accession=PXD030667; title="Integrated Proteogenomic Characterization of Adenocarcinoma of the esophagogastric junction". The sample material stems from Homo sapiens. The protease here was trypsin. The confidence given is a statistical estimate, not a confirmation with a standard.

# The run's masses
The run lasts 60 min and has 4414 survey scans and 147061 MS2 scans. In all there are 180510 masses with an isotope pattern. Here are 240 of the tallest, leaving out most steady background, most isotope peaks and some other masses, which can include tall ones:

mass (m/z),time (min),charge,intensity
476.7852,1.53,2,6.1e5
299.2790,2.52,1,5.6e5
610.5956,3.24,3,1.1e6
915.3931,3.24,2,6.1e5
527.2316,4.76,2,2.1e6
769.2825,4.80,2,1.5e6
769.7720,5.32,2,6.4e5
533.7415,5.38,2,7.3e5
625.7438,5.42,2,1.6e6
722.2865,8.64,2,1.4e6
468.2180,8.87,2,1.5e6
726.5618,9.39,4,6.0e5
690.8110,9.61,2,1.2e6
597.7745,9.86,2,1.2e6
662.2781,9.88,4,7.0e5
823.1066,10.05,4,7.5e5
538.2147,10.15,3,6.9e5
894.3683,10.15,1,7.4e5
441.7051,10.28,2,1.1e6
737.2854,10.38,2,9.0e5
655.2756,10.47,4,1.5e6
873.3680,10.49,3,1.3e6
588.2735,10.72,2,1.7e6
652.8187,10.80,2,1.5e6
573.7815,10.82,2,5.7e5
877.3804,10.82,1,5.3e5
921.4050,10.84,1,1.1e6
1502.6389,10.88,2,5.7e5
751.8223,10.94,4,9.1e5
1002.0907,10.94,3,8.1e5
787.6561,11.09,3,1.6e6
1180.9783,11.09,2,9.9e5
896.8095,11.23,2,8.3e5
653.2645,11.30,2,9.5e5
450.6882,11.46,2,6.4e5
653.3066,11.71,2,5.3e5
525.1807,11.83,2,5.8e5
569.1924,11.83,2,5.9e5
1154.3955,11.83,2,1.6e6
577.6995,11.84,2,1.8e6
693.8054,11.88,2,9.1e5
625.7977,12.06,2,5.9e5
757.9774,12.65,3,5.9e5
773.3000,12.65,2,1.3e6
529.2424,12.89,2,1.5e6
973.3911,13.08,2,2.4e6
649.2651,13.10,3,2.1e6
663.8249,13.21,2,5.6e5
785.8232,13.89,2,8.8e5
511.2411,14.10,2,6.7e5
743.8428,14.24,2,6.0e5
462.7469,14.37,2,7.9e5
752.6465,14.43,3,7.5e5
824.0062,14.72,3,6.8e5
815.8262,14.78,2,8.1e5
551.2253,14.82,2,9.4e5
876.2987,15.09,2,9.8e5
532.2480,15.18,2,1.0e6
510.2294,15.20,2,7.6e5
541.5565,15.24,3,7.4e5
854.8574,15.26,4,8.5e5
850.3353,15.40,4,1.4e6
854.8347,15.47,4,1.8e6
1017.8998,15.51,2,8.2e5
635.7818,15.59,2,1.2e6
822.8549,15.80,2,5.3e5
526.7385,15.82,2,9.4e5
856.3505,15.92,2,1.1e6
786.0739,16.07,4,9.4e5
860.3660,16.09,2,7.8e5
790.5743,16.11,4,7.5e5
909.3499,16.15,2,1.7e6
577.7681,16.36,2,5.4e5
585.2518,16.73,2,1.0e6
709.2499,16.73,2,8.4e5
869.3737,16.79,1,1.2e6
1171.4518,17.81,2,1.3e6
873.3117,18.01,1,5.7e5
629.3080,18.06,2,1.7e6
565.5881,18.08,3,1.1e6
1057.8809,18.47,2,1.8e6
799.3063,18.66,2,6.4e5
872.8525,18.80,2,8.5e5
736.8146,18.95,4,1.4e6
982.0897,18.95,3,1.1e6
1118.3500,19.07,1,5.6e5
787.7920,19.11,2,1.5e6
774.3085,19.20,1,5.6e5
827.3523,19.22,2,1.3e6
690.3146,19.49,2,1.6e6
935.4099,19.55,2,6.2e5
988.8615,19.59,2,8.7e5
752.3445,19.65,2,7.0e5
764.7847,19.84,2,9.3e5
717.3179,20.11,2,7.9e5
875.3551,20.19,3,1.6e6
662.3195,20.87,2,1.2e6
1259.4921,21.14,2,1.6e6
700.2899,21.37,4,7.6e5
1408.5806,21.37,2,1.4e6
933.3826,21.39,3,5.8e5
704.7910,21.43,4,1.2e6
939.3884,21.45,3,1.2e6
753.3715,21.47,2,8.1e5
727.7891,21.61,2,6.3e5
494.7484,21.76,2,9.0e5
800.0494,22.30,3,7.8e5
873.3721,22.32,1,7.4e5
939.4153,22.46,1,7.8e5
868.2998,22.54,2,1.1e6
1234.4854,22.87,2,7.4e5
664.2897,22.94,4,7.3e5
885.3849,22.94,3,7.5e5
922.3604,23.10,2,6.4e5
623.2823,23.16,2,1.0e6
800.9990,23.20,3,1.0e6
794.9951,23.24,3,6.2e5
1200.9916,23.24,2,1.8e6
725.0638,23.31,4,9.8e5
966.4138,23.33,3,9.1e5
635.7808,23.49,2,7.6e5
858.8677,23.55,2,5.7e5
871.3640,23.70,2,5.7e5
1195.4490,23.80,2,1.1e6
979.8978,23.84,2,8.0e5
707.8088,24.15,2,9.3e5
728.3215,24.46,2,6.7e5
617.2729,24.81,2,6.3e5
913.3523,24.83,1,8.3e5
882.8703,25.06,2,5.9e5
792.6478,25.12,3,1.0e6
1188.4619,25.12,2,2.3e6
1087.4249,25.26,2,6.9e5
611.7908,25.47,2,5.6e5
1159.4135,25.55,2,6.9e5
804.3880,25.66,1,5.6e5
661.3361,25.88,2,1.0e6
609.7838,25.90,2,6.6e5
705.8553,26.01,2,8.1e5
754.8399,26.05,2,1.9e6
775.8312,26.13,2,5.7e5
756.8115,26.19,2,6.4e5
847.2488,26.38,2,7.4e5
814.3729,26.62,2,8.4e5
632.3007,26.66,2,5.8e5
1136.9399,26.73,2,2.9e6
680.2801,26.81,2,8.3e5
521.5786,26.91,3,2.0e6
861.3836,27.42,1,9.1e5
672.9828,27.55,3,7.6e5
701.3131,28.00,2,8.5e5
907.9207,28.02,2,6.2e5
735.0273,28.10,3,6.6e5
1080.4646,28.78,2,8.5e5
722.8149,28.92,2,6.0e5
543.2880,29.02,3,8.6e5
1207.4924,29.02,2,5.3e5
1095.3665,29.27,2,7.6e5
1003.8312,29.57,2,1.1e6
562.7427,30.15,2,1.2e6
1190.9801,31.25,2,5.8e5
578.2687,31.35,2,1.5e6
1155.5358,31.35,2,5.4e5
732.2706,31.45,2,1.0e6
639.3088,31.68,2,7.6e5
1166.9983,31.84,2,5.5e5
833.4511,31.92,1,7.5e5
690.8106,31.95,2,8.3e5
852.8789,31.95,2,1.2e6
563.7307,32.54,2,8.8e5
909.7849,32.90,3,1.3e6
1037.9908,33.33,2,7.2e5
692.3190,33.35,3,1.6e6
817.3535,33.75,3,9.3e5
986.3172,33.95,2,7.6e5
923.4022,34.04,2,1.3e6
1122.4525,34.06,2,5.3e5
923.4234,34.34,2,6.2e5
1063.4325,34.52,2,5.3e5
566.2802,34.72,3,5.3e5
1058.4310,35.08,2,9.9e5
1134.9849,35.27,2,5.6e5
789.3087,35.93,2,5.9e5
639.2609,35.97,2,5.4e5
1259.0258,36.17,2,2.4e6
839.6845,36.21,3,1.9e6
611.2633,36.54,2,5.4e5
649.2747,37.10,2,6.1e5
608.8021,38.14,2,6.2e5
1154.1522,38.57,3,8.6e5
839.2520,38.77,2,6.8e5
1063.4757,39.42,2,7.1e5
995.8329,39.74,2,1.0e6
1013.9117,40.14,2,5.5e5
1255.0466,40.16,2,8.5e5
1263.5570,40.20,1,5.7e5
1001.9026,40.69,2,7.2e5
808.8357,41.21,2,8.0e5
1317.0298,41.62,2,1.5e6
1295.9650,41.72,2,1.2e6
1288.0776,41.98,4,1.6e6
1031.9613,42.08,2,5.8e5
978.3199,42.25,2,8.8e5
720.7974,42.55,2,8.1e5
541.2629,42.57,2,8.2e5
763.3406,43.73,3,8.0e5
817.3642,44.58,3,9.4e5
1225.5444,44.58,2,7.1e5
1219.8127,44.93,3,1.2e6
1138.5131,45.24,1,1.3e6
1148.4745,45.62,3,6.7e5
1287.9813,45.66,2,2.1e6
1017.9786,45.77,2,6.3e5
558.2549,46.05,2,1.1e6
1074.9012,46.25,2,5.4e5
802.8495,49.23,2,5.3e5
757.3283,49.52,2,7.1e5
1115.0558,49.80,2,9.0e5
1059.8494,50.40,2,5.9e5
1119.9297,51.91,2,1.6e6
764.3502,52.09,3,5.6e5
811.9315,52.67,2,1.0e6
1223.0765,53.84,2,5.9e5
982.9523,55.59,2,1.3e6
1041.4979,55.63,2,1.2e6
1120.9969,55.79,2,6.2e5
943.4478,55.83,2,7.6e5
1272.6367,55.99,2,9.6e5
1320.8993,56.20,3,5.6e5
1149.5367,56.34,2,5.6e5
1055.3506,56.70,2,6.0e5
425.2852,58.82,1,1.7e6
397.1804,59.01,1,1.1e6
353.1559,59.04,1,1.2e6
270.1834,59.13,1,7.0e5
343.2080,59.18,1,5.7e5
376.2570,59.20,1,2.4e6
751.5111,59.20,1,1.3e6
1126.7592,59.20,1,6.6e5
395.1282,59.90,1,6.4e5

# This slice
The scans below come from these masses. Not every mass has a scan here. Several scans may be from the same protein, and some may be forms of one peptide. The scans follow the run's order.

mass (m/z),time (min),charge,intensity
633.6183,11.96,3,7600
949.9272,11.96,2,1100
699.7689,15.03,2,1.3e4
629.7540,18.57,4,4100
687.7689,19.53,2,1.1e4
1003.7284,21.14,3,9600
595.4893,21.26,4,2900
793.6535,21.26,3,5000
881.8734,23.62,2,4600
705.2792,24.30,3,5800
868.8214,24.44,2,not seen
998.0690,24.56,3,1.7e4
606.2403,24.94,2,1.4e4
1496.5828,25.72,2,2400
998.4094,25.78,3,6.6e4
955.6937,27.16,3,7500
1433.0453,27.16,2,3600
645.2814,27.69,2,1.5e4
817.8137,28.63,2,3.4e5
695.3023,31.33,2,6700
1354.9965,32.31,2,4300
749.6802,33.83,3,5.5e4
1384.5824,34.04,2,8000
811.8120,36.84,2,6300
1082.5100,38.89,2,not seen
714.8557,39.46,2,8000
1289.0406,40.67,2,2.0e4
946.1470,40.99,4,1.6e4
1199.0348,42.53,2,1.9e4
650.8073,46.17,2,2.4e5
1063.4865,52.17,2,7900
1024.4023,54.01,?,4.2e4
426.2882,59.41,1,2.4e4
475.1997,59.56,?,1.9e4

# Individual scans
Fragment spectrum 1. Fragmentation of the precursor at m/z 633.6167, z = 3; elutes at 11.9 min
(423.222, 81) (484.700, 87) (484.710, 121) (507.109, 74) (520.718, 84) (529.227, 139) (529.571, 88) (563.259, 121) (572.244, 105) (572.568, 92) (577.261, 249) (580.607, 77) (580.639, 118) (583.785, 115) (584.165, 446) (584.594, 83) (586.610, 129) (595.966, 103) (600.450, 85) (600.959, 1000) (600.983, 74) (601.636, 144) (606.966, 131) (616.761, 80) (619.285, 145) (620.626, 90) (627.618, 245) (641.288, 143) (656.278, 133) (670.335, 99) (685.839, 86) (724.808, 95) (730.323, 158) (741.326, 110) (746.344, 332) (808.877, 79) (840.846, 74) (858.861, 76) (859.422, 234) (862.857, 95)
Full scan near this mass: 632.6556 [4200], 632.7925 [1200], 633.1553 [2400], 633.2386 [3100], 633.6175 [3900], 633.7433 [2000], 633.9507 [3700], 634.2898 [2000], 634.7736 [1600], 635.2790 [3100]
Hits: {"ALEHHRS[Phospho]EIQAEQDR": "confident"}
From: MICOS complex subunit MIC60 (IMMT, Q16891)
Peak identities: 520.718: b8++; 529.227: y4-H2O+; 572.244: y13+++; 577.261: b9++; 600.959: precursor-H3PO4+++; 627.618: precursor-H2O+++; 641.288: b10++; 656.278: y10++; 724.808: y11++; 741.326: b12++; 746.344: y6+; 808.877: y13-H3PO4++; 859.422: y7+; 862.857: b14++

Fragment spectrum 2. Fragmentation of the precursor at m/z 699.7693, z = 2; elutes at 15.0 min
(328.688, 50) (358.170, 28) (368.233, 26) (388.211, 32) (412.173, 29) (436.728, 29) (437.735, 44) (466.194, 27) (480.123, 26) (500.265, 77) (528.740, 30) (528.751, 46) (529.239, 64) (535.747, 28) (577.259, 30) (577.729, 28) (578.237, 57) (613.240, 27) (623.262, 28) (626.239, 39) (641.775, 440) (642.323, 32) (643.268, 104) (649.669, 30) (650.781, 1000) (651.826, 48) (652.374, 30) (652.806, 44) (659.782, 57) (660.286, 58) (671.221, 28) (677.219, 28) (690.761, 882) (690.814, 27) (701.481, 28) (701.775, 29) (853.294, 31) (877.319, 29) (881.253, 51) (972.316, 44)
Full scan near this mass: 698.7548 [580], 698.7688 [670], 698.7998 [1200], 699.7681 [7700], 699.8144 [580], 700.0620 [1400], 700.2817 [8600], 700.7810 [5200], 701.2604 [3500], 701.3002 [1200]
Hits: none found

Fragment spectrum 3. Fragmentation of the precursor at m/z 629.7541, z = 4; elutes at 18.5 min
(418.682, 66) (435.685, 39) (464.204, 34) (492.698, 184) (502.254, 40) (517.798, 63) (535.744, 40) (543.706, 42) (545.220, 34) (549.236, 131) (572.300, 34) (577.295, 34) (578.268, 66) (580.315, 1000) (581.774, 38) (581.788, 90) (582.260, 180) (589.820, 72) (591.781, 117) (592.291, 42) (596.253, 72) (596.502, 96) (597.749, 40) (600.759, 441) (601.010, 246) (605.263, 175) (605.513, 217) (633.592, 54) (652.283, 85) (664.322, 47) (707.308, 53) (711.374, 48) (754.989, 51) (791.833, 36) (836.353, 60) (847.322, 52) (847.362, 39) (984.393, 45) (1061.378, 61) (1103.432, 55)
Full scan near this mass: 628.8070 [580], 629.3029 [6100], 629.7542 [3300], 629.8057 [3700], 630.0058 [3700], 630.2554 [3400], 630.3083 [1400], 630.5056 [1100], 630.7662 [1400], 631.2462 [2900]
Hits: {"HHQVHDDDLLSS[Phospho]SEEEC[Carbamidomethyl]KDR": "doubtful", "HHQVHDDDLLSSS[Phospho]EEEC[Carbamidomethyl]KDR": "doubtful", "HHQVHDDDLLS[Phospho]SSEEEC[Carbamidomethyl]KDR": "doubtful"}
From: Emerin (EMD, P50402)
Peak identities (first sequence): 418.682: y6++; 492.698: b8++; 502.254: b4+; 549.236: b9++; 578.268: y4+; 605.263: precursor-H3PO4++++; 605.513: precursor-H3PO4++++ isotope; 707.308: y5+; 791.833: b14-H3PO4++; 836.353: y6+; 984.393: b8+

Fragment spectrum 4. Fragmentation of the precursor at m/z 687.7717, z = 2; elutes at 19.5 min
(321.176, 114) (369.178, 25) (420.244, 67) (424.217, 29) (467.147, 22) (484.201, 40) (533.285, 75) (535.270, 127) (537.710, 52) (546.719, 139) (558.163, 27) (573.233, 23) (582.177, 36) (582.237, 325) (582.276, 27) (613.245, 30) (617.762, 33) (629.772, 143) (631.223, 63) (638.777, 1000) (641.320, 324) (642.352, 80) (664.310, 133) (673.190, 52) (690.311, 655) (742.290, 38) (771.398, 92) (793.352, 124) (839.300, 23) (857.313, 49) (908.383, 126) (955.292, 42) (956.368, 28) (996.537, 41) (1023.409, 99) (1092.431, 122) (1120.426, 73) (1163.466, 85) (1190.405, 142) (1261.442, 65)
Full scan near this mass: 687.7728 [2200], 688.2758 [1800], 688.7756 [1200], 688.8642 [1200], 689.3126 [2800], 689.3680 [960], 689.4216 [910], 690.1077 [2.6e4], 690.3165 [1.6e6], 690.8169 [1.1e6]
Hits: {"LAS[Phospho]DDEEDVSSK": "confident"}
From: Nexilin (NEXN, Q0ZGT2)
Peak identities: 321.176: y3+; 369.178: b4-H3PO4+; 420.244: y4+; 467.147: b4+; 484.201: b5-H3PO4+; 535.270: y5+; 546.719: y10-H3PO4++; 582.177: b5+; 582.237: y11-H3PO4++; 613.245: b6-H3PO4+; 631.223: y11++; 638.777: precursor-H3PO4++; 664.310: y6+; 742.290: b7-H3PO4+; 793.352: y7+; 857.313: b8-H3PO4+; 908.383: y8+; 955.292: b8+; 956.368: b9-H3PO4+; 1023.409: y9+; 1092.431: y10-H3PO4+; 1163.466: y11-H3PO4+; 1190.405: y10+; 1261.442: y11+

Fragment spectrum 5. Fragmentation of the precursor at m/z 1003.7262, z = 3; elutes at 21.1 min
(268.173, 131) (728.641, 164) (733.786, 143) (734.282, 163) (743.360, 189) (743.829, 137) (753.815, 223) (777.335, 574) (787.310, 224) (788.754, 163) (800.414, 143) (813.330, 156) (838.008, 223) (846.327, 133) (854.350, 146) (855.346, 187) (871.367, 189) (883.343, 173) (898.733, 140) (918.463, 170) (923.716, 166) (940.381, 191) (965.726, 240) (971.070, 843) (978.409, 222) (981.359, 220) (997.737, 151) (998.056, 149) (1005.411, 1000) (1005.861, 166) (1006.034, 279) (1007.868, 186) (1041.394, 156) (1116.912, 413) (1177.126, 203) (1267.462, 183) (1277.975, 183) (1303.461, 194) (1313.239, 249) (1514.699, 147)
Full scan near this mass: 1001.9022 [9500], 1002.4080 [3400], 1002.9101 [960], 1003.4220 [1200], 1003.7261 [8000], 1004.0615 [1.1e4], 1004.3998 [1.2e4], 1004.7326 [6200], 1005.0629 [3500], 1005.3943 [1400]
Hits: {"KREEEEEEEGSIM[Oxidation]N[Deamidated]GS[Phospho]TAEDEEQTR": "tentative"}
From: Nexilin (NEXN, Q0ZGT2), if the peptide is right
Peak identities: 268.173: b2-NH3+; 733.786: y13-H3PO4++; 734.282: y13-H3PO4++ isotope; 777.335: y6+; 854.350: b14++; 971.070: precursor-H3PO4+++; 997.737: precursor-H2O+++; 998.056: precursor-NH3+++; 1007.868: b17-H2O++; 1116.912: b19++; 1303.461: b22++

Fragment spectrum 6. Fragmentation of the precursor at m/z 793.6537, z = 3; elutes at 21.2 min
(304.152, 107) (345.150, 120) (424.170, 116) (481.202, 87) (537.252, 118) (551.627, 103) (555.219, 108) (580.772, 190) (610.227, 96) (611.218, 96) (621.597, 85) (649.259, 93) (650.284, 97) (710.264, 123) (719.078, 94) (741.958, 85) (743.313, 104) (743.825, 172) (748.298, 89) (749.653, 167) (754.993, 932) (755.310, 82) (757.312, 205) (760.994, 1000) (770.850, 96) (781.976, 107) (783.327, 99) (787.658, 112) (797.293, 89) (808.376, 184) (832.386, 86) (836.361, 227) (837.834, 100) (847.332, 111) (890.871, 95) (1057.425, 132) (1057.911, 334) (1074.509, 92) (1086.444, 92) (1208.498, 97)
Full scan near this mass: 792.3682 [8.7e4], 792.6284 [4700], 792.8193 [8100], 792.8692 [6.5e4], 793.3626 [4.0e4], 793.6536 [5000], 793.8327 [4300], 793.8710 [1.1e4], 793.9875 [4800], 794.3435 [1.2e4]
Hits: {"HQVHDDDLLSSS[Phospho]EEEC[Carbamidomethyl]KDR": "doubtful", "HQVHDDDLLSS[Phospho]SEEEC[Carbamidomethyl]KDR": "doubtful"}
From: Emerin (EMD, P50402), if the peptide is right
Peak identities (first sequence): 345.150: y5-H2O++; 424.170: b7++; 537.252: b9++; 580.772: b10++; 610.227: y9++; 710.264: y11++; 760.994: precursor-H3PO4+++; 787.658: precursor-H2O+++; 836.361: y6+; 847.332: b7+; 1057.425: y17++; 1208.498: y10-H3PO4+

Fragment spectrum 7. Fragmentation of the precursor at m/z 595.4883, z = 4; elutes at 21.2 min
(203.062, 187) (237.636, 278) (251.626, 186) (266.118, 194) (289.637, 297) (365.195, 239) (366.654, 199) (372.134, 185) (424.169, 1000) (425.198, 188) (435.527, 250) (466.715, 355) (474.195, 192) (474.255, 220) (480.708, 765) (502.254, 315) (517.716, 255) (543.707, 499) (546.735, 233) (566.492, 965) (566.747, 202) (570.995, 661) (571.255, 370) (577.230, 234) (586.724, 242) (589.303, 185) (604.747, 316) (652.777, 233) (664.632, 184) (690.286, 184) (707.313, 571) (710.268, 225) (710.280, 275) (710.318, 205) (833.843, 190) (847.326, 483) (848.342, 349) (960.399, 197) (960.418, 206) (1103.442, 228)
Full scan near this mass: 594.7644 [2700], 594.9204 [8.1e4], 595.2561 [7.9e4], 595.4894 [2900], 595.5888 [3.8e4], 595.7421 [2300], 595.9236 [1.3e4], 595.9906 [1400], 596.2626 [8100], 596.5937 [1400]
Hits: {"HQVHDDDLLSSS[Phospho]EEEC[Carbamidomethyl]KDR": "leaning", "HQVHDDDLLSS[Phospho]SEEEC[Carbamidomethyl]KDR": "doubtful", "HQVHDDDLLS[Phospho]SSEEEC[Carbamidomethyl]KDR": "doubtful"}
From: Emerin (EMD, P50402)
Peak identities (first sequence): 251.626: b4++; 289.637: y4++; 365.195: b3+; 366.654: b6++; 424.169: b7++; 474.195: y7-H2O++; 474.255: a4+; 480.708: b8++; 502.254: b4+; 517.716: y8-H3PO4++; 570.995: precursor-H3PO4++++; 604.747: y10-H3PO4++; 690.286: y5-NH3+; 707.313: y5+; 710.280: y11++; 847.326: b7+; 960.418: b8+

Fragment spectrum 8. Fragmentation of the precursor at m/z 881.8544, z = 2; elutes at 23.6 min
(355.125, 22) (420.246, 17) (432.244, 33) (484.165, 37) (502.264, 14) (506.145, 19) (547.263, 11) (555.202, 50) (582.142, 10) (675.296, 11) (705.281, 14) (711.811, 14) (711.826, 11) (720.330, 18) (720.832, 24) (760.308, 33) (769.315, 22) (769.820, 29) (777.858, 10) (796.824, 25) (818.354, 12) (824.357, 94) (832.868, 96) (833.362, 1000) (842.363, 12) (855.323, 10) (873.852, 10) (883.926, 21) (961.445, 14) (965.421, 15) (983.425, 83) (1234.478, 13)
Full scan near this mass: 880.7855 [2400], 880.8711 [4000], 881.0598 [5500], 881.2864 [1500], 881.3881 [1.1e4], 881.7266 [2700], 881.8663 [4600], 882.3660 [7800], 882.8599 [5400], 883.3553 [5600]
Hits: {"KEMLAS[Phospho]DDEEDVSSK": "tentative"}
From: Nexilin (NEXN, Q0ZGT2), if the peptide is right
Peak identities: 420.246: y4+; 502.264: b4+; 832.868: precursor-H3PO4++; 855.323: b7+

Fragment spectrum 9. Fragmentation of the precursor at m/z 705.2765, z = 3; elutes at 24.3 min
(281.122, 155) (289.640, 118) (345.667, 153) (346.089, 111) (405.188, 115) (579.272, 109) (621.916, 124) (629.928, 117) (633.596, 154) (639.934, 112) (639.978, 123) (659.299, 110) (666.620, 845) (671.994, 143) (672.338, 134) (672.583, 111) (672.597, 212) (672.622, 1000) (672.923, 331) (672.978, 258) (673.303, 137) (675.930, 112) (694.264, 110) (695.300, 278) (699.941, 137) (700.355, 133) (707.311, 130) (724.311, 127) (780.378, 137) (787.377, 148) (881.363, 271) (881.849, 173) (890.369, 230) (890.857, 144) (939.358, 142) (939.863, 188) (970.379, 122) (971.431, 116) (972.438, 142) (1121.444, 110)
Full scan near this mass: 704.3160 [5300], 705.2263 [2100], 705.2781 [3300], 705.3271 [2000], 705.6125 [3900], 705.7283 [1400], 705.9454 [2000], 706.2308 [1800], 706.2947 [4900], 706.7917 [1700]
Hits: {"VHDDDLLSSS[Phospho]EEEC[Carbamidomethyl]KDR": "doubtful", "VHDDDLLSS[Phospho]SEEEC[Carbamidomethyl]KDR": "doubtful", "VHDDDLLS[Phospho]SSEEEC[Carbamidomethyl]KDR": "doubtful"}
From: Emerin (EMD, P50402), if the peptide is right
Peak identities (first sequence): 281.122: y4-NH3++; 289.640: y4++; 346.089: internal-DDD; 672.622: precursor-H3PO4+++; 695.300: b6+; 707.311: y5+; 881.849: y14++; 890.369: y15-H3PO4++; 939.358: y15++; 939.863: y15++ isotope; 970.379: b16++; 1121.444: y9-H3PO4+

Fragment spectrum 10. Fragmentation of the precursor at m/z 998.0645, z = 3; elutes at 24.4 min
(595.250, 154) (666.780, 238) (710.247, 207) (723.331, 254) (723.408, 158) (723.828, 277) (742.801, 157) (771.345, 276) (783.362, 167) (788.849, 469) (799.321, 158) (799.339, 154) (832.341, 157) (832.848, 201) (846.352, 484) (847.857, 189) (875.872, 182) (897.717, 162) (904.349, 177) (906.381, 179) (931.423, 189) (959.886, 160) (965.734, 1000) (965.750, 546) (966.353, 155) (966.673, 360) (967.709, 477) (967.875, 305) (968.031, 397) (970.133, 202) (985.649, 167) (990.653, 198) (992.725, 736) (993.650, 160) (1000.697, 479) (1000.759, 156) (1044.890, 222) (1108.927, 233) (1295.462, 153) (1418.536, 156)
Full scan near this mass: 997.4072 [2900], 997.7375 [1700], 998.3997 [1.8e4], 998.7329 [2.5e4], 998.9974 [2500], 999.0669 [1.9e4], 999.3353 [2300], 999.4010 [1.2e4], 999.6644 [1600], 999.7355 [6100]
Hits: {"KREEEEEEEGSIMNGS[Phospho]TAEDEEQTR": "doubtful", "KREEEEEEEGSIMNGST[Phospho]AEDEEQTR": "doubtful"}
From: Nexilin (NEXN, Q0ZGT2), if the peptide is right
Peak identities (first sequence): 666.780: b11++; 723.331: b12++; 723.828: b12++ isotope; 783.362: b6-H2O+; 788.849: b13++; 906.381: y7+

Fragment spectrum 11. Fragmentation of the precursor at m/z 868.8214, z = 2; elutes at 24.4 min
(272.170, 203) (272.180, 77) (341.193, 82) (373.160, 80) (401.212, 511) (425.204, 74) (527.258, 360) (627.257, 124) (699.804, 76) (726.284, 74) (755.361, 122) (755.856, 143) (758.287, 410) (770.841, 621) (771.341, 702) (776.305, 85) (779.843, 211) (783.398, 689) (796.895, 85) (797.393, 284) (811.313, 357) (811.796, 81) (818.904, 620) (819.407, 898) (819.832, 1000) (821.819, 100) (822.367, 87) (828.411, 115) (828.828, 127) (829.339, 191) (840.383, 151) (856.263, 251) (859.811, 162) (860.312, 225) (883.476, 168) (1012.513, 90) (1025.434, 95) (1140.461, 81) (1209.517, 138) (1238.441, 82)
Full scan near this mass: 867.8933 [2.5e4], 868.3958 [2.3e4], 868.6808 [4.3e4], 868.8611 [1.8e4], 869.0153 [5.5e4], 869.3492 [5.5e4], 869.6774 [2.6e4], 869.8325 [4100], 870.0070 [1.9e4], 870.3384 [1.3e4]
Hits: {"DSS[Phospho]RC[Carbamidomethyl]ST[Phospho]PGLDPER": "doubtful", "DSSRC[Carbamidomethyl]S[Phospho]T[Phospho]PGLDPER": "doubtful", "DS[Phospho]SRC[Carbamidomethyl]ST[Phospho]PGLDPER": "doubtful"}
From: Methylenetetrahydrofolate reductase (NADPH) (MTHFR, P42898), if the peptide is right
Peak identities (first sequence): 401.212: y3+; 783.398: y7+; 811.313: y13++; 819.832: precursor-H3PO4++; 856.263: b7-H3PO4+; 859.811: precursor-H2O++; 860.312: precursor-NH3++; 1238.441: b11-H3PO4+

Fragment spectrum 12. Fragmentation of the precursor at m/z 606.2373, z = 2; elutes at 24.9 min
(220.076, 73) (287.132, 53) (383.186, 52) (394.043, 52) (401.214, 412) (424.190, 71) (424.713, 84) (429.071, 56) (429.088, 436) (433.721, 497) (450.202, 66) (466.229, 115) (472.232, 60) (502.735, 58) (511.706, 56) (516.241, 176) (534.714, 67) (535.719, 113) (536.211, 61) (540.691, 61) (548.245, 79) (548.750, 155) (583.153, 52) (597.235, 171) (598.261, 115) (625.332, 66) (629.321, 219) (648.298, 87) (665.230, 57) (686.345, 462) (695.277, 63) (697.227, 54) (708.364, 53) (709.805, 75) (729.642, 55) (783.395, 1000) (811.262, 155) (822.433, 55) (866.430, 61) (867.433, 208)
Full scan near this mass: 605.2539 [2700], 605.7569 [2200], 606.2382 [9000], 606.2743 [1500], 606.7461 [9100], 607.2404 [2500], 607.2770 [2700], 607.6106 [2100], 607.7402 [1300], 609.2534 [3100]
Hits: {"C[Carbamidomethyl]ST[Phospho]PGLDPER": "fairly confident", "C[Carbamidomethyl]S[Phospho]TPGLDPER": "doubtful"}
From: Methylenetetrahydrofolate reductase (NADPH) (MTHFR, P42898)
Peak identities (first sequence): 220.076: a2+; 287.132: y2-NH3+; 401.214: y3+; 429.088: b3+; 433.721: y8-H3PO4++; 516.241: y4+; 583.153: b5+; 597.235: precursor-H2O++; 598.261: b6-H3PO4+; 629.321: y5+; 686.345: y6+; 783.395: y7+; 811.262: b7+; 866.430: y8-H3PO4+

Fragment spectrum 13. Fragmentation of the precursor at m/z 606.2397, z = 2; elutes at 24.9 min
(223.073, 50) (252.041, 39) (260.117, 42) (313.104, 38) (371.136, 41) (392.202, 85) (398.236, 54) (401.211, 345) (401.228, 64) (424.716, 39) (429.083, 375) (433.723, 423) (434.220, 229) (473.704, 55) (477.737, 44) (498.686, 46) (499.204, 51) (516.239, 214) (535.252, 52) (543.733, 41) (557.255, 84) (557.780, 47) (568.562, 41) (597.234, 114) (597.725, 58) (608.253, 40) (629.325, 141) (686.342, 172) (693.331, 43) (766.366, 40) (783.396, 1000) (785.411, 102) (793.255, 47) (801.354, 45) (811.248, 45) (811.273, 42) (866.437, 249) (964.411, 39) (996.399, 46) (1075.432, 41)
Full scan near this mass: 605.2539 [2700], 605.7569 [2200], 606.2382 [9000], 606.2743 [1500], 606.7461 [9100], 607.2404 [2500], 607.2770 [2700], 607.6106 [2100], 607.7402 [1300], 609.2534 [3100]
Same precursor as scan 12 and at about the same time. Shared peaks include scan 12's b3+, b7+, y3+, y4+, y5+, y6+ and y7+.
Hits: {"C[Carbamidomethyl]ST[Phospho]PGLDPER": "confident"}
From: Methylenetetrahydrofolate reductase (NADPH) (MTHFR, P42898)
Peak identities: 392.202: y7++; 401.211: y3+; 429.083: b3+; 433.723: y8-H3PO4++; 473.704: y8-H2O++; 516.239: y4+; 557.255: precursor-H3PO4++; 597.234: precursor-H2O++; 597.725: precursor-NH3++; 629.325: y5+; 686.342: y6+; 766.366: y7-NH3+; 783.396: y7+; 793.255: b7-H2O+; 811.273: b7+; 866.437: y8-H3PO4+; 964.411: y8+

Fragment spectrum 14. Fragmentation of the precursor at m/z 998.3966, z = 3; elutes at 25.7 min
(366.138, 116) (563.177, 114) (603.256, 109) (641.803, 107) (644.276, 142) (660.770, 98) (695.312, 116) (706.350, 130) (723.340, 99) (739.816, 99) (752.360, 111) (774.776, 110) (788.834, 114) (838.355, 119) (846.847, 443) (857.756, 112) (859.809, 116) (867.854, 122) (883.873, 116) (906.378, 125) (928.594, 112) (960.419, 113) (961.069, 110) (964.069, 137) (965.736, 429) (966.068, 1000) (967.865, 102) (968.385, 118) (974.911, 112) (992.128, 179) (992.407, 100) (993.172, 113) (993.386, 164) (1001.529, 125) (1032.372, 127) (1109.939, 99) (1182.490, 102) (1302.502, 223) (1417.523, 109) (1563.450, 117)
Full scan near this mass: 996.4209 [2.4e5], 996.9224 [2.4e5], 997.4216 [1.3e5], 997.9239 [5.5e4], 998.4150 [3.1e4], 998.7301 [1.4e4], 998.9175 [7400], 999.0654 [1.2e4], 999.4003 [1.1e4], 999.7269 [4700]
Hits: {"KREEEEEEEGSIMNGS[Phospho]TAEDEEQTR isolated at M+1": "doubtful", "KREEEEEEEGSIMNGST[Phospho]AEDEEQTR isolated at M+1": "doubtful", "KREEEEEEEGSIMN[Deamidated]GSTAEDEEQT[Phospho]R": "doubtful"}
From: Nexilin (NEXN, Q0ZGT2), if the peptide is right
Peak identities (first sequence): 788.834: b13++; 906.378: y7+; 992.407: precursor-NH3+++; 1302.502: y11+

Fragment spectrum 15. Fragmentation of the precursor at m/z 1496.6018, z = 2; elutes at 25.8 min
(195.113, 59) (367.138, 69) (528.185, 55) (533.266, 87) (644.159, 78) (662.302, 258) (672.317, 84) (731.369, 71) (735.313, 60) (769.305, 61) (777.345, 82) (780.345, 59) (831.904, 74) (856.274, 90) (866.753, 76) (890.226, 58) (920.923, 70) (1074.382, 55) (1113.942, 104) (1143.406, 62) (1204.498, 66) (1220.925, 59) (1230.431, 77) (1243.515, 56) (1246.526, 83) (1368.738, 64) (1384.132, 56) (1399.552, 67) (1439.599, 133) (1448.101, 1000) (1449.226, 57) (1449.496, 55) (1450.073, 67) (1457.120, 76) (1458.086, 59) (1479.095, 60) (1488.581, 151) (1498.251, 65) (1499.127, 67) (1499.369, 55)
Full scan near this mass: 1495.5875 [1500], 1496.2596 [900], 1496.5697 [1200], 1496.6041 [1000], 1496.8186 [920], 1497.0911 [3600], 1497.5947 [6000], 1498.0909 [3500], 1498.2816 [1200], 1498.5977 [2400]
Hits: {"KREEEEEEEGSIMNGS[Phospho]TAEDEEQTR": "doubtful", "KREEEEEEEGSIMNGST[Phospho]AEDEEQTR": "doubtful", "KREEEEEEEGS[Phospho]IMNGSTAEDEEQTR": "doubtful"}
From: Nexilin (NEXN, Q0ZGT2), if the peptide is right
Peak identities (first sequence): 533.266: y4+; 662.302: y5+; 777.345: y6+; 780.345: b13-NH3++; 1204.498: y11-H3PO4+

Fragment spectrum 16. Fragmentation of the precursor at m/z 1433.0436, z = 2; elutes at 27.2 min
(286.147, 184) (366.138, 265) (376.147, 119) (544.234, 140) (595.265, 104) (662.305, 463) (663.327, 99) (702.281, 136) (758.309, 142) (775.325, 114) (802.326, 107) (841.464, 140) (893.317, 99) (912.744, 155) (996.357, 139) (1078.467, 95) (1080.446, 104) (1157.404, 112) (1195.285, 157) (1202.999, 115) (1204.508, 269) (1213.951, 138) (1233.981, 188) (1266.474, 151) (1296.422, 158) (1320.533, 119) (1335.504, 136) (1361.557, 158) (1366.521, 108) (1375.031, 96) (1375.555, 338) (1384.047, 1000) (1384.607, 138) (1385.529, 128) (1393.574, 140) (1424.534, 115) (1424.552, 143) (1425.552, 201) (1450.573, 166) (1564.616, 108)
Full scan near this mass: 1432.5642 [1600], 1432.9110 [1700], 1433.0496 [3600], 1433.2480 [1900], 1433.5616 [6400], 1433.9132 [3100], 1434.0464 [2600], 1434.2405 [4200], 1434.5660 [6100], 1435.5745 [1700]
Hits: {"REEEEEEEGSIMN[Deamidated]GS[Phospho]TAEDEEQTR": "fairly confident"}
From: Nexilin (NEXN, Q0ZGT2)
Peak identities: 286.147: b2+; 544.234: b4+; 662.305: y5+; 802.326: b6+; 1078.467: y9+; 1204.508: y11-H3PO4+; 1384.047: precursor-H3PO4++; 1424.534: precursor-NH3++; 1450.573: y13-H3PO4+

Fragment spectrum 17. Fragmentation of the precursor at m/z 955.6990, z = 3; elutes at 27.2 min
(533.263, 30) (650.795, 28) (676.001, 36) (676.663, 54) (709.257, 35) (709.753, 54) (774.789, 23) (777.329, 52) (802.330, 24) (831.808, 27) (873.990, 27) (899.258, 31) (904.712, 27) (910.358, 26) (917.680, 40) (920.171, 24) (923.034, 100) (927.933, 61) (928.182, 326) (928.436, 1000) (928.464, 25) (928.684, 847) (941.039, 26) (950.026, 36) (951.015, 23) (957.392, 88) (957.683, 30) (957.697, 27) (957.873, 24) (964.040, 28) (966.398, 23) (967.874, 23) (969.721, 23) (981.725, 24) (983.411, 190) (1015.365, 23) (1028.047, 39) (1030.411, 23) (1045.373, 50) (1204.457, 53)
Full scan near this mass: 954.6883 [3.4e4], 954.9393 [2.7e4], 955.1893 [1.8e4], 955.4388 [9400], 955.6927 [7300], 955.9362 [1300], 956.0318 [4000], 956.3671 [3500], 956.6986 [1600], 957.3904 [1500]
Hits: {"REEEEEEEGSIMN[Deamidated]GS[Phospho]TAEDEEQTR": "tentative"}
From: Nexilin (NEXN, Q0ZGT2), if the peptide is right
Peak identities: 533.263: y4+; 709.257: y12++; 709.753: y12++ isotope; 774.789: y13++; 777.329: y6+; 802.330: b6+; 923.034: precursor-H3PO4+++; 950.026: precursor-NH3+++; 967.874: y17++; 983.411: y18-H3PO4++; 1204.457: b10+

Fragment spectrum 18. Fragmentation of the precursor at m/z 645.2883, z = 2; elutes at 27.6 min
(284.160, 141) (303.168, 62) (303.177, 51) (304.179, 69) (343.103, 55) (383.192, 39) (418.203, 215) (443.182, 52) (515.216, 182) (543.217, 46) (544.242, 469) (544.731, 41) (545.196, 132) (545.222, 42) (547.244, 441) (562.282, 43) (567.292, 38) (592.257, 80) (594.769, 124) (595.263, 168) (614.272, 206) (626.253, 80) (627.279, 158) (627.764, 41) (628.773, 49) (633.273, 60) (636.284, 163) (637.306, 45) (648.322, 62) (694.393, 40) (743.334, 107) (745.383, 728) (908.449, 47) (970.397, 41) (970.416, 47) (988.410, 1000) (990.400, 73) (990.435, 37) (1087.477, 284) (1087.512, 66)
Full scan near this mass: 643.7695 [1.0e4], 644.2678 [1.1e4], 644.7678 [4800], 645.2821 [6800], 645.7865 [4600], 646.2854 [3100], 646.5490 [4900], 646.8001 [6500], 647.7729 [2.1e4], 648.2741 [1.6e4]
Hits: {"TTVY[Phospho]VVEDQR": "confident"}
From: Cysteine-rich and transmembrane domain-containing protein 1 (CYSTM1, Q9H1C7)
Peak identities: 284.160: b3-H2O+; 303.177: y2+; 343.103: internal-VY[Phospho]; 418.203: y3+; 543.217: internal-TVY[Phospho]V; 544.242: y8++; 545.196: b4+; 547.244: y4+; 594.769: y9++; 626.253: b5-H2O+; 636.284: precursor-H2O++; 743.334: b6+; 745.383: y6+; 970.397: y7-H2O+; 988.410: y7+; 1087.477: y8+

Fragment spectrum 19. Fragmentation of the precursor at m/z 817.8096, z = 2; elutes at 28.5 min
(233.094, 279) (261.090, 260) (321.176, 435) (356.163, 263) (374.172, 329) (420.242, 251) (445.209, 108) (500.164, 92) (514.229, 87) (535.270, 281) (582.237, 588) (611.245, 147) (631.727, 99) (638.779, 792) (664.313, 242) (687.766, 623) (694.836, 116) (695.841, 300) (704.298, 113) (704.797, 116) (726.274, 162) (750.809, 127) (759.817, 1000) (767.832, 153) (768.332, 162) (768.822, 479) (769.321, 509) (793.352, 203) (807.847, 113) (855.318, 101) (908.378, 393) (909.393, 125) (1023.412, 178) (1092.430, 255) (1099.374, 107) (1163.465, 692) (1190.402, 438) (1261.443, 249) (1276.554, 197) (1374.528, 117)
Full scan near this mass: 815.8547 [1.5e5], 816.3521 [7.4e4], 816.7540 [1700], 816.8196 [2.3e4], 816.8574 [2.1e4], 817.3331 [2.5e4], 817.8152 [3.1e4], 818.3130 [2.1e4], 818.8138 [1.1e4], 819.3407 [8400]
Compared with scan 4, this peptide measures about 260.08 Da heavier. Shared peaks include that scan's y4+, y5+, y6+, y7+, y8+, y9+, y10+ and y11+.
Hits: {"EMLAS[Phospho]DDEEDVSSK": "confident"}
From: Nexilin (NEXN, Q0ZGT2)
Peak identities: 233.094: a2+; 261.090: b2+; 321.176: y3+; 356.163: b3-H2O+; 374.172: b3+; 420.242: y4+; 445.209: b4+; 514.229: b5-H3PO4+; 535.270: y5+; 582.237: y11-H3PO4++; 638.779: y12-H3PO4++; 664.313: y6+; 687.766: y12++; 704.298: y13-H3PO4++; 704.797: y13-H3PO4++ isotope; 768.822: precursor-H3PO4++; 769.321: precursor-H3PO4++ isotope; 793.352: y7+; 908.378: y8+; 1023.412: y9+; 1092.430: y10-H3PO4+; 1163.465: y11-H3PO4+; 1190.402: y10+; 1261.443: y11+; 1276.554: y12-H3PO4+; 1374.528: y12+

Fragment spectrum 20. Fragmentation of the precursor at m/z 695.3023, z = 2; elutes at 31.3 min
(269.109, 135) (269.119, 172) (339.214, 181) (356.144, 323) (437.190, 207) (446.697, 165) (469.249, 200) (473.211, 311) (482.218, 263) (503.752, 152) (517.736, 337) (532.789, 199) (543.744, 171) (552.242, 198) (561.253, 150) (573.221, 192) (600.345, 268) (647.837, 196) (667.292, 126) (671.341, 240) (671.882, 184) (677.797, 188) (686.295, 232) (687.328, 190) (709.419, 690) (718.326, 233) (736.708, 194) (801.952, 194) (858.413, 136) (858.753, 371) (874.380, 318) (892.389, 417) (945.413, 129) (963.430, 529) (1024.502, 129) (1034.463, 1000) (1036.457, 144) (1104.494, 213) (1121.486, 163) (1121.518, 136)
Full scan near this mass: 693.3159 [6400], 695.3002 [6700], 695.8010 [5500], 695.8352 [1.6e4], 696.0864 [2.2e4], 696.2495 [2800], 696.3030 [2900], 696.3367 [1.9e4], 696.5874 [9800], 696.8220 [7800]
Hits: {"RLS[Phospho]PPSSSAASSY": "fairly confident"}
From: Emerin (EMD, P50402)
Peak identities: 269.109: y2+; 339.214: b3-H3PO4+; 356.144: y3+; 437.190: b3+; 446.697: b8++; 473.211: b9-H2O++; 482.218: b9++; 517.736: b10++; 552.242: b11-H2O++; 561.253: b11++; 686.295: precursor-H2O++; 718.326: b6+; 874.380: b8-H2O+; 892.389: b8+; 945.413: b9-H2O+; 963.430: b9+; 1034.463: b10+; 1121.486: b11+

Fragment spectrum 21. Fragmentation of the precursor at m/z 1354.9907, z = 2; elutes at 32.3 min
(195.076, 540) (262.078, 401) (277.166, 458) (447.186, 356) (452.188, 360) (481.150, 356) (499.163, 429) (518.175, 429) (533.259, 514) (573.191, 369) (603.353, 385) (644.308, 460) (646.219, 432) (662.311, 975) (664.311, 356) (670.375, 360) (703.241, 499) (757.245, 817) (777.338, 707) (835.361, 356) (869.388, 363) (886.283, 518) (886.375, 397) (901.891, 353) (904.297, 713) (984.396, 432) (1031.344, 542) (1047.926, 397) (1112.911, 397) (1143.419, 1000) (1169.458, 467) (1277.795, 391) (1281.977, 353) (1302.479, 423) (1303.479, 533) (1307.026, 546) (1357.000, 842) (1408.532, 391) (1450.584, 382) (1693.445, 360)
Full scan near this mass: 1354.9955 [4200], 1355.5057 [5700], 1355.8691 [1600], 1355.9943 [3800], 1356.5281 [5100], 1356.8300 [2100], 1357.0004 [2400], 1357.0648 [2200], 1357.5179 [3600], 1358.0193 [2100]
Hits: {"EEEEEEEGSIMN[Deamidated]GS[Phospho]TAEDEEQTR": "fairly confident"}
From: Nexilin (NEXN, Q0ZGT2)
Peak identities: 447.186: internal-SIMN[Deamidated]; 499.163: b4-H2O+; 533.259: y4+; 644.308: y5-H2O+; 646.219: b5+; 662.311: y5+; 757.245: b6-H2O+; 777.338: y6+; 886.283: b7-H2O+; 904.297: b7+; 1047.926: y19-H3PO4++; 1143.419: b10-H2O+; 1281.977: y22-NH3++; 1302.479: y11+; 1303.479: y11+ isotope; 1450.584: y13-H3PO4+

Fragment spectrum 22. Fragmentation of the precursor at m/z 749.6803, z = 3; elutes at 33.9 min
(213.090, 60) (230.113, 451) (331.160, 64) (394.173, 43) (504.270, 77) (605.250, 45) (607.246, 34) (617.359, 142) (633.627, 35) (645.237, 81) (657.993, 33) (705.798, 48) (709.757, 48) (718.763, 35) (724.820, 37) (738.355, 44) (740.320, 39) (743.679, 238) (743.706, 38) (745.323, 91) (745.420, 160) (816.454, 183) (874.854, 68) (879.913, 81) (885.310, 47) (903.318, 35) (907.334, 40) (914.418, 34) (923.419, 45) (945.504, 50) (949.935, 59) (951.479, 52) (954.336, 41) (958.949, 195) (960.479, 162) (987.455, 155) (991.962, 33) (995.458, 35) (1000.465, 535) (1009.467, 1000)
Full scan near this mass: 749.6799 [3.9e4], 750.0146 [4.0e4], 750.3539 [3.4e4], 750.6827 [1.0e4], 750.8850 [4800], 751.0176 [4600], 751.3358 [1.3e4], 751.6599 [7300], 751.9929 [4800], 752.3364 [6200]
Hits: no reliable match

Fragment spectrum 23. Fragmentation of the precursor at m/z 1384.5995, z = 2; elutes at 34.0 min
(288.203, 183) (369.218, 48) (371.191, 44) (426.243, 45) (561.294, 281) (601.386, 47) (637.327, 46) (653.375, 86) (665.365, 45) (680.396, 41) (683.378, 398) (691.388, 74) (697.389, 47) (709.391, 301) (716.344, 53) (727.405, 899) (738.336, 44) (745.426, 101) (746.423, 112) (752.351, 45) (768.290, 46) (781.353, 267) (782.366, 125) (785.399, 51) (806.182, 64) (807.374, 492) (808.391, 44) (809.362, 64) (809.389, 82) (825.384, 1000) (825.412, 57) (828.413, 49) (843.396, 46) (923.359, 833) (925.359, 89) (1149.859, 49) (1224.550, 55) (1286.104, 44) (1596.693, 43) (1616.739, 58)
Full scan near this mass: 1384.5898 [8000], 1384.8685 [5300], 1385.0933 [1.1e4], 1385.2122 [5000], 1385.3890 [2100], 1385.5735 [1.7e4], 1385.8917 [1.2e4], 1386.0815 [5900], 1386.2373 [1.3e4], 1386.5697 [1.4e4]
Hits: unknown

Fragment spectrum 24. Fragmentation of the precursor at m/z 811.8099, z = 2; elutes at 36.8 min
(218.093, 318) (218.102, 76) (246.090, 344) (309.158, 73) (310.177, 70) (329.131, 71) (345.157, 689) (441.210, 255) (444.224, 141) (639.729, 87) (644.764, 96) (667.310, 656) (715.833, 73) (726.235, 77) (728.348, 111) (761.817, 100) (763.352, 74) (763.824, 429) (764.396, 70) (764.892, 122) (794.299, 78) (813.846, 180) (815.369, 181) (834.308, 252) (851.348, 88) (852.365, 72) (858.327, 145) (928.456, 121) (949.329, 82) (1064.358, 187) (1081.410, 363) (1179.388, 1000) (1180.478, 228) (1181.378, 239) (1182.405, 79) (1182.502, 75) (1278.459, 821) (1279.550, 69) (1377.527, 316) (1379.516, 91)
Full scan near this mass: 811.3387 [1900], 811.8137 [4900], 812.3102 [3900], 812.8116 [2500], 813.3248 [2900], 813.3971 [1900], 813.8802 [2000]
Hits: {"NMVVDDDS[Phospho]PEMYK": "confident"}
From: Nexilin (NEXN, Q0ZGT2)
Peak identities: 218.093: a2+; 246.090: b2+; 310.177: y2+; 345.157: b3+; 441.210: y3+; 444.224: b4+; 639.729: y10++; 667.310: y5+; 834.308: y6+; 851.348: y7-H3PO4+; 858.327: b8-H3PO4+; 949.329: y7+; 1064.358: y8+; 1081.410: y9-H3PO4+; 1179.388: y9+; 1180.478: y10-H3PO4+; 1182.405: b10+; 1278.459: y10+; 1279.550: y11-H3PO4+; 1377.527: y11+

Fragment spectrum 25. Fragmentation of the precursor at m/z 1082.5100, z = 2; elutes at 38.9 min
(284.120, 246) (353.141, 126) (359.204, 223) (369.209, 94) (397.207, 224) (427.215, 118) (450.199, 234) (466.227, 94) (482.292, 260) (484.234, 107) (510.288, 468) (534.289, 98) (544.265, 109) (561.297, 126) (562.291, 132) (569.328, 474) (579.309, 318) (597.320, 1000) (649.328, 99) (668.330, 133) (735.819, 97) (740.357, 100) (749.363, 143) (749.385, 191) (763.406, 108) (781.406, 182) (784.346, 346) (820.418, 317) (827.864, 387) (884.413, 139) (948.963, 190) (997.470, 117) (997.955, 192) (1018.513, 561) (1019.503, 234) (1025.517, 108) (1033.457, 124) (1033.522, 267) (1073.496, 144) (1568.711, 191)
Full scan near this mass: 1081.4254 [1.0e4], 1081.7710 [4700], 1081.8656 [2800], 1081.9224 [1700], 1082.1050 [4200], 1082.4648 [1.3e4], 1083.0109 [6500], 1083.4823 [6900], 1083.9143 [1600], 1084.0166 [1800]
Hits: {"LGPELSPSPTS[Phospho]PTATSTTPSR": "leaning", "LGPELSPS[Phospho]PTSPTATSTTPSR": "doubtful", "LGPELSPSPT[Phospho]SPTATSTTPSR": "doubtful"}
From: mRNA decay activator protein ZFP36 (ZFP36, P26651)
Peak identities (first sequence): 359.204: y3+; 369.209: a4+; 397.207: b4+; 427.215: internal-PELS; 482.292: a5+; 510.288: b5+; 544.265: y5-NH3+; 561.297: y5+; 569.328: a6+; 579.309: b6-H2O+; 597.320: b6+; 735.819: y14++; 749.385: y7+; 763.406: b8-H2O+; 781.406: b8+; 784.346: y15++; 820.418: y8+; 827.864: y16++; 884.413: y17++; 997.470: y19++; 1018.513: y10+; 1033.522: precursor-H3PO4++; 1073.496: precursor-H2O++

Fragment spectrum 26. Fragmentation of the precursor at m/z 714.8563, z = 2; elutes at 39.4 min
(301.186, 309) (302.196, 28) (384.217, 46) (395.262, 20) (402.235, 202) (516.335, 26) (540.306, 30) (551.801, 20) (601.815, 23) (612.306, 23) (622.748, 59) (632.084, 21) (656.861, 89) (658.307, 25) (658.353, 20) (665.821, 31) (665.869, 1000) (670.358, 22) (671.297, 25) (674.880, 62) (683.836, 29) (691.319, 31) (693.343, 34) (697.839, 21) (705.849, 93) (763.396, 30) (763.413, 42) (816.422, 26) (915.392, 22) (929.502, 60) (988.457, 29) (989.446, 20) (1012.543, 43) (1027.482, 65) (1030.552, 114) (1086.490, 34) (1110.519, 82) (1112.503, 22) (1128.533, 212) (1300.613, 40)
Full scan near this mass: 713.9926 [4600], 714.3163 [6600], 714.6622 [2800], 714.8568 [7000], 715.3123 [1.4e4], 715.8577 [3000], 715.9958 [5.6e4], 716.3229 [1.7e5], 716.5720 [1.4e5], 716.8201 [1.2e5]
Hits: {"KTIS[Phospho]QEFLTPGK": "fairly confident"}
From: Nexilin (NEXN, Q0ZGT2)
Peak identities: 301.186: y3+; 384.217: y4-H2O+; 402.235: y4+; 540.306: b5-H3PO4+; 601.815: y11-H3PO4++; 665.869: precursor-H3PO4++; 705.849: precursor-H2O++; 816.422: b7-H3PO4+; 929.502: b8-H3PO4+; 1027.482: b8+; 1030.552: b9-H3PO4+; 1086.490: y9+; 1110.519: b9-H2O+; 1128.533: b9+; 1300.613: y11+

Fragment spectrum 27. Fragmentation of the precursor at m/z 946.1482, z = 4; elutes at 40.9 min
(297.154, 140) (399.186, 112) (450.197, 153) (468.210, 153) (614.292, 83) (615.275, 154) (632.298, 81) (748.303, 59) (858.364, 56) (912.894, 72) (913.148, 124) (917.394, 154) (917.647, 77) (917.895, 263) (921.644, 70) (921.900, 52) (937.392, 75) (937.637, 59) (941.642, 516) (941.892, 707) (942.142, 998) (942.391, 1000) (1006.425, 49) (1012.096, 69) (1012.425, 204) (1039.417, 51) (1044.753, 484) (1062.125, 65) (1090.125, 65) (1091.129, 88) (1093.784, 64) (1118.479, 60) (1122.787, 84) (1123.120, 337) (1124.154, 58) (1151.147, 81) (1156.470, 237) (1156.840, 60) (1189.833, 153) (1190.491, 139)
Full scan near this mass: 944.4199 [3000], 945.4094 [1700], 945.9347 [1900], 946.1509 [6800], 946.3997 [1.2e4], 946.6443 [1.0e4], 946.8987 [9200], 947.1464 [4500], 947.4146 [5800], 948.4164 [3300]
Hits: {"QSVTSFPDADAFHHQVHDDDLLSSS[Phospho]EEEC[Carbamidomethyl]KDR": "doubtful", "QSVTSFPDADAFHHQVHDDDLLSS[Phospho]SEEEC[Carbamidomethyl]KDR": "doubtful", "QSVTSFPDADAFHHQVHDDDLLS[Phospho]SSEEEC[Carbamidomethyl]KDR": "doubtful", "QSVTS[Phospho]FPDADAFHHQVHDDDLLSSSEEEC[Carbamidomethyl]KDR": "doubtful"}
From: Emerin (EMD, P50402), if the peptide is right
Peak identities (first sequence): 297.154: b3-H2O+; 399.186: b4-NH3+; 632.298: b6-H2O+; 921.644: precursor-H3PO4++++; 921.900: precursor-H3PO4++++ isotope; 941.642: precursor-H2O++++; 941.892: precursor-NH3++++; 942.142: precursor-NH3++++ isotope; 942.391: precursor-NH3++++ 2nd isotope; 1044.753: y26+++; 1093.784: y27+++; 1122.787: y28+++; 1156.470: y29+++

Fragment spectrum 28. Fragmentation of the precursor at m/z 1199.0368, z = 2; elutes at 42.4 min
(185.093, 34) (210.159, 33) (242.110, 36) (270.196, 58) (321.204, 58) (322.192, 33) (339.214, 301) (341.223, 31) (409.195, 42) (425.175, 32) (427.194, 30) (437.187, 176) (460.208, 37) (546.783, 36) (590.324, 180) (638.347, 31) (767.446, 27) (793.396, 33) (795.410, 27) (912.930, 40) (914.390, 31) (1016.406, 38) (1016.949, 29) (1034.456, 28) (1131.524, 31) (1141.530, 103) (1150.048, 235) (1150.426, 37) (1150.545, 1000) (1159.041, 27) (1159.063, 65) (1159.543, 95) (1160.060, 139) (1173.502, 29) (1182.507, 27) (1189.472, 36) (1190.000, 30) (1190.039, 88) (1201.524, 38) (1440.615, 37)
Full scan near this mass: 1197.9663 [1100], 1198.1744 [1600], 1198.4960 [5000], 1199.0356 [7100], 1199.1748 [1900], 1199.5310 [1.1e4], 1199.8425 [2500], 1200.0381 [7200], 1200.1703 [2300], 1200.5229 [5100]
Hits: {"RLS[Phospho]PPSSSAASSYSFSDLNSTR": "tentative"}
From: Emerin (EMD, P50402), if the peptide is right
Peak identities: 270.196: b2+; 339.214: b3-H3PO4+; 409.195: a3+; 437.187: b3+; 460.208: y4-NH3+; 590.324: y5+; 1034.456: b10+; 1150.048: precursor-H3PO4++; 1190.039: precursor-H2O++; 1440.615: b14-H2O+

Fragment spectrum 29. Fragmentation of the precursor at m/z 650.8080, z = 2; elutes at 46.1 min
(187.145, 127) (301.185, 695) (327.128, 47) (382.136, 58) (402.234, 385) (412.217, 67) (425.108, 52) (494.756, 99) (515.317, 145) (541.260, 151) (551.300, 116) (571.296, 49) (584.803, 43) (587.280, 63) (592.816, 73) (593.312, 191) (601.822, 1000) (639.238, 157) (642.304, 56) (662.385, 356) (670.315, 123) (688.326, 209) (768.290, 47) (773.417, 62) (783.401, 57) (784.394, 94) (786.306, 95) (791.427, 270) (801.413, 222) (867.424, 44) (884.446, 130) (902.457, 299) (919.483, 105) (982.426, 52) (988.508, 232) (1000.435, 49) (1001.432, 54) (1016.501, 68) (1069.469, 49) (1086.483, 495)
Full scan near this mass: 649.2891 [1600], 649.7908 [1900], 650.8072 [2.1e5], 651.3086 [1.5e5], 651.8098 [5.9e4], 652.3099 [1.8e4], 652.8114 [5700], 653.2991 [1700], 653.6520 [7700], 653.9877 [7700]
Against scan 26, the neutral mass is about 128.10 Da lighter. Recurring here: that scan's y3+, y4+ and y9+. Moved by the same mass: scan 26's b9+ to 1000.435 (b8+ here).
Hits: {"TIS[Phospho]QEFLTPGK": "confident"}
From: Nexilin (NEXN, Q0ZGT2)
Peak identities: 187.145: a2+; 301.185: y3+; 382.136: b3+; 402.234: y4+; 412.217: b4-H3PO4+; 425.108: internal-S[Phospho]QE; 494.756: y9-H3PO4++; 515.317: y5+; 541.260: b5-H3PO4+; 551.300: y10-H3PO4++; 601.822: precursor-H3PO4++; 639.238: b5+; 642.304: precursor-NH3++; 662.385: y6+; 688.326: b6-H3PO4+; 768.290: b6-H2O+; 773.417: y7-H2O+; 786.306: b6+; 791.427: y7+; 801.413: b7-H3PO4+; 902.457: b8-H3PO4+; 919.483: y8+; 982.426: b8-H2O+; 988.508: y9-H3PO4+; 1000.435: b8+; 1001.432: b8+ isotope; 1086.483: y9+

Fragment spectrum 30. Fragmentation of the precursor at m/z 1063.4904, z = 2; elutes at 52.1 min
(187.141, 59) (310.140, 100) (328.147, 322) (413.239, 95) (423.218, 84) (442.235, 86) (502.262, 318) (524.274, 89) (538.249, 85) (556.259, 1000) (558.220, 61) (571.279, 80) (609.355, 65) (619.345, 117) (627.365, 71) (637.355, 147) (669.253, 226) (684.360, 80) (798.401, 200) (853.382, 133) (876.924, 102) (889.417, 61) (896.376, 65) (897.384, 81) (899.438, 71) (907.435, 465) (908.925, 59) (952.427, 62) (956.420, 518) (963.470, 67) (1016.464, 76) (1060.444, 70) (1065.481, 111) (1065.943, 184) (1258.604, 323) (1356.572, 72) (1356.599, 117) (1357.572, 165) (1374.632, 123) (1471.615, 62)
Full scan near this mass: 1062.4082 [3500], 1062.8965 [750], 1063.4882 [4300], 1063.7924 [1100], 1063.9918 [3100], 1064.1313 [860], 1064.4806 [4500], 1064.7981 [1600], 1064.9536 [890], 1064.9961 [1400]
Hits: {"TLPETLDPAEYNIS[Phospho]PETR": "fairly confident"}
From: NADH dehydrogenase [ubiquinone] 1 beta subcomplex subunit 4 (NDUFB4, O95168)
Peak identities: 187.141: a2+; 310.140: internal-PET-H2O; 328.147: internal-PET; 423.218: b4-H2O+; 502.262: y4+; 524.274: b5-H2O+; 556.259: internal-PETLD; 571.279: y5-H3PO4+; 637.355: b6-H2O+; 669.253: y5+; 684.360: y6-H3PO4+; 798.401: y7-H3PO4+; 896.376: y7+; 907.435: y16-H3PO4++; 956.420: y16++; 1258.604: y11-H3PO4+; 1356.572: y11+; 1471.615: y12+

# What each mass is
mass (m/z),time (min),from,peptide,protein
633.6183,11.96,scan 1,ALEHHRS[Phospho]EIQAEQDR,IMMT
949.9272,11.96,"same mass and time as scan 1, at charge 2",ALEHHRS[Phospho]EIQAEQDR,IMMT
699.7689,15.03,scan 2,unlabelled,-
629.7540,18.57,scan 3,HHQVHDDDLLSS[Phospho]SEEEC[Carbamidomethyl]KDR (site uncertain),EMD
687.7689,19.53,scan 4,LAS[Phospho]DDEEDVSSK,NEXN
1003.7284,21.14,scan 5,KREEEEEEEGSIM[Oxidation]N[Deamidated]GS[Phospho]TAEDEEQTR (uncertain),"NEXN, if the peptide is right"
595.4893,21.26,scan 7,HQVHDDDLLSSS[Phospho]EEEC[Carbamidomethyl]KDR (site uncertain),EMD
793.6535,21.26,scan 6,HQVHDDDLLSSS[Phospho]EEEC[Carbamidomethyl]KDR (only a guess),"EMD, if the peptide is right"
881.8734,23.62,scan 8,KEMLAS[Phospho]DDEEDVSSK (uncertain),"NEXN, if the peptide is right"
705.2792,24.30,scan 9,VHDDDLLSSS[Phospho]EEEC[Carbamidomethyl]KDR (only a guess),"EMD, if the peptide is right"
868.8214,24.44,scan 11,DSS[Phospho]RC[Carbamidomethyl]ST[Phospho]PGLDPER (only a guess),"MTHFR, if the peptide is right"
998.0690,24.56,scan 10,KREEEEEEEGSIMNGS[Phospho]TAEDEEQTR (only a guess),"NEXN, if the peptide is right"
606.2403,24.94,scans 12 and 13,C[Carbamidomethyl]ST[Phospho]PGLDPER,MTHFR
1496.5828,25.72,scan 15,KREEEEEEEGSIMNGS[Phospho]TAEDEEQTR (only a guess),"NEXN, if the peptide is right"
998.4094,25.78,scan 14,KREEEEEEEGSIMNGS[Phospho]TAEDEEQTR isolated at M+1 (only a guess),"NEXN, if the peptide is right"
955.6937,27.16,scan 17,REEEEEEEGSIMN[Deamidated]GS[Phospho]TAEDEEQTR (uncertain),"NEXN, if the peptide is right"
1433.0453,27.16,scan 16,REEEEEEEGSIMN[Deamidated]GS[Phospho]TAEDEEQTR,NEXN
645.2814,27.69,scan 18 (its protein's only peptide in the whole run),TTVY[Phospho]VVEDQR,CYSTM1 (rests on one peptide)
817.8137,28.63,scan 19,EMLAS[Phospho]DDEEDVSSK,NEXN
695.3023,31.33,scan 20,RLS[Phospho]PPSSSAASSY,EMD
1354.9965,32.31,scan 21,EEEEEEEGSIMN[Deamidated]GS[Phospho]TAEDEEQTR,NEXN
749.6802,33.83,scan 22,unlabelled,-
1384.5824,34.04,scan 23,unlabelled,-
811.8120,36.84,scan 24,NMVVDDDS[Phospho]PEMYK,NEXN
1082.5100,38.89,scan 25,LGPELSPSPTS[Phospho]PTATSTTPSR (site uncertain),ZFP36
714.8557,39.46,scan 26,KTIS[Phospho]QEFLTPGK,NEXN
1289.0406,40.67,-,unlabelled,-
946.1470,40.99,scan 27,QSVTSFPDADAFHHQVHDDDLLSSS[Phospho]EEEC[Carbamidomethyl]KDR (only a guess),"EMD, if the peptide is right"
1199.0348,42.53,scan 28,RLS[Phospho]PPSSSAASSYSFSDLNSTR (uncertain),"EMD, if the peptide is right"
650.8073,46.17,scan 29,TIS[Phospho]QEFLTPGK,NEXN
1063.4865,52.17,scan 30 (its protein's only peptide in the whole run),TLPETLDPAEYNIS[Phospho]PETR,NDUFB4 (rests on one peptide)
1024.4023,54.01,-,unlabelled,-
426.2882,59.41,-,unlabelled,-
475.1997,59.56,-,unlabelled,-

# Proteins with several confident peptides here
- Scans 3, 7 and 20: 3 peptides of Emerin (EMD, P50402). These scans cover residues 47-59 and 131-150 of its 254 residues. Scans 6, 9, 27 and 28 may belong here too.
- Scans 4, 16, 19, 21, 24, 26 and 29: 7 peptides of Nexilin (NEXN, Q0ZGT2). These scans cover residues 76-89, 350-373 and 555-578 of its 675 residues. Scans 5, 8, 10, 14, 15 and 17 may belong here too.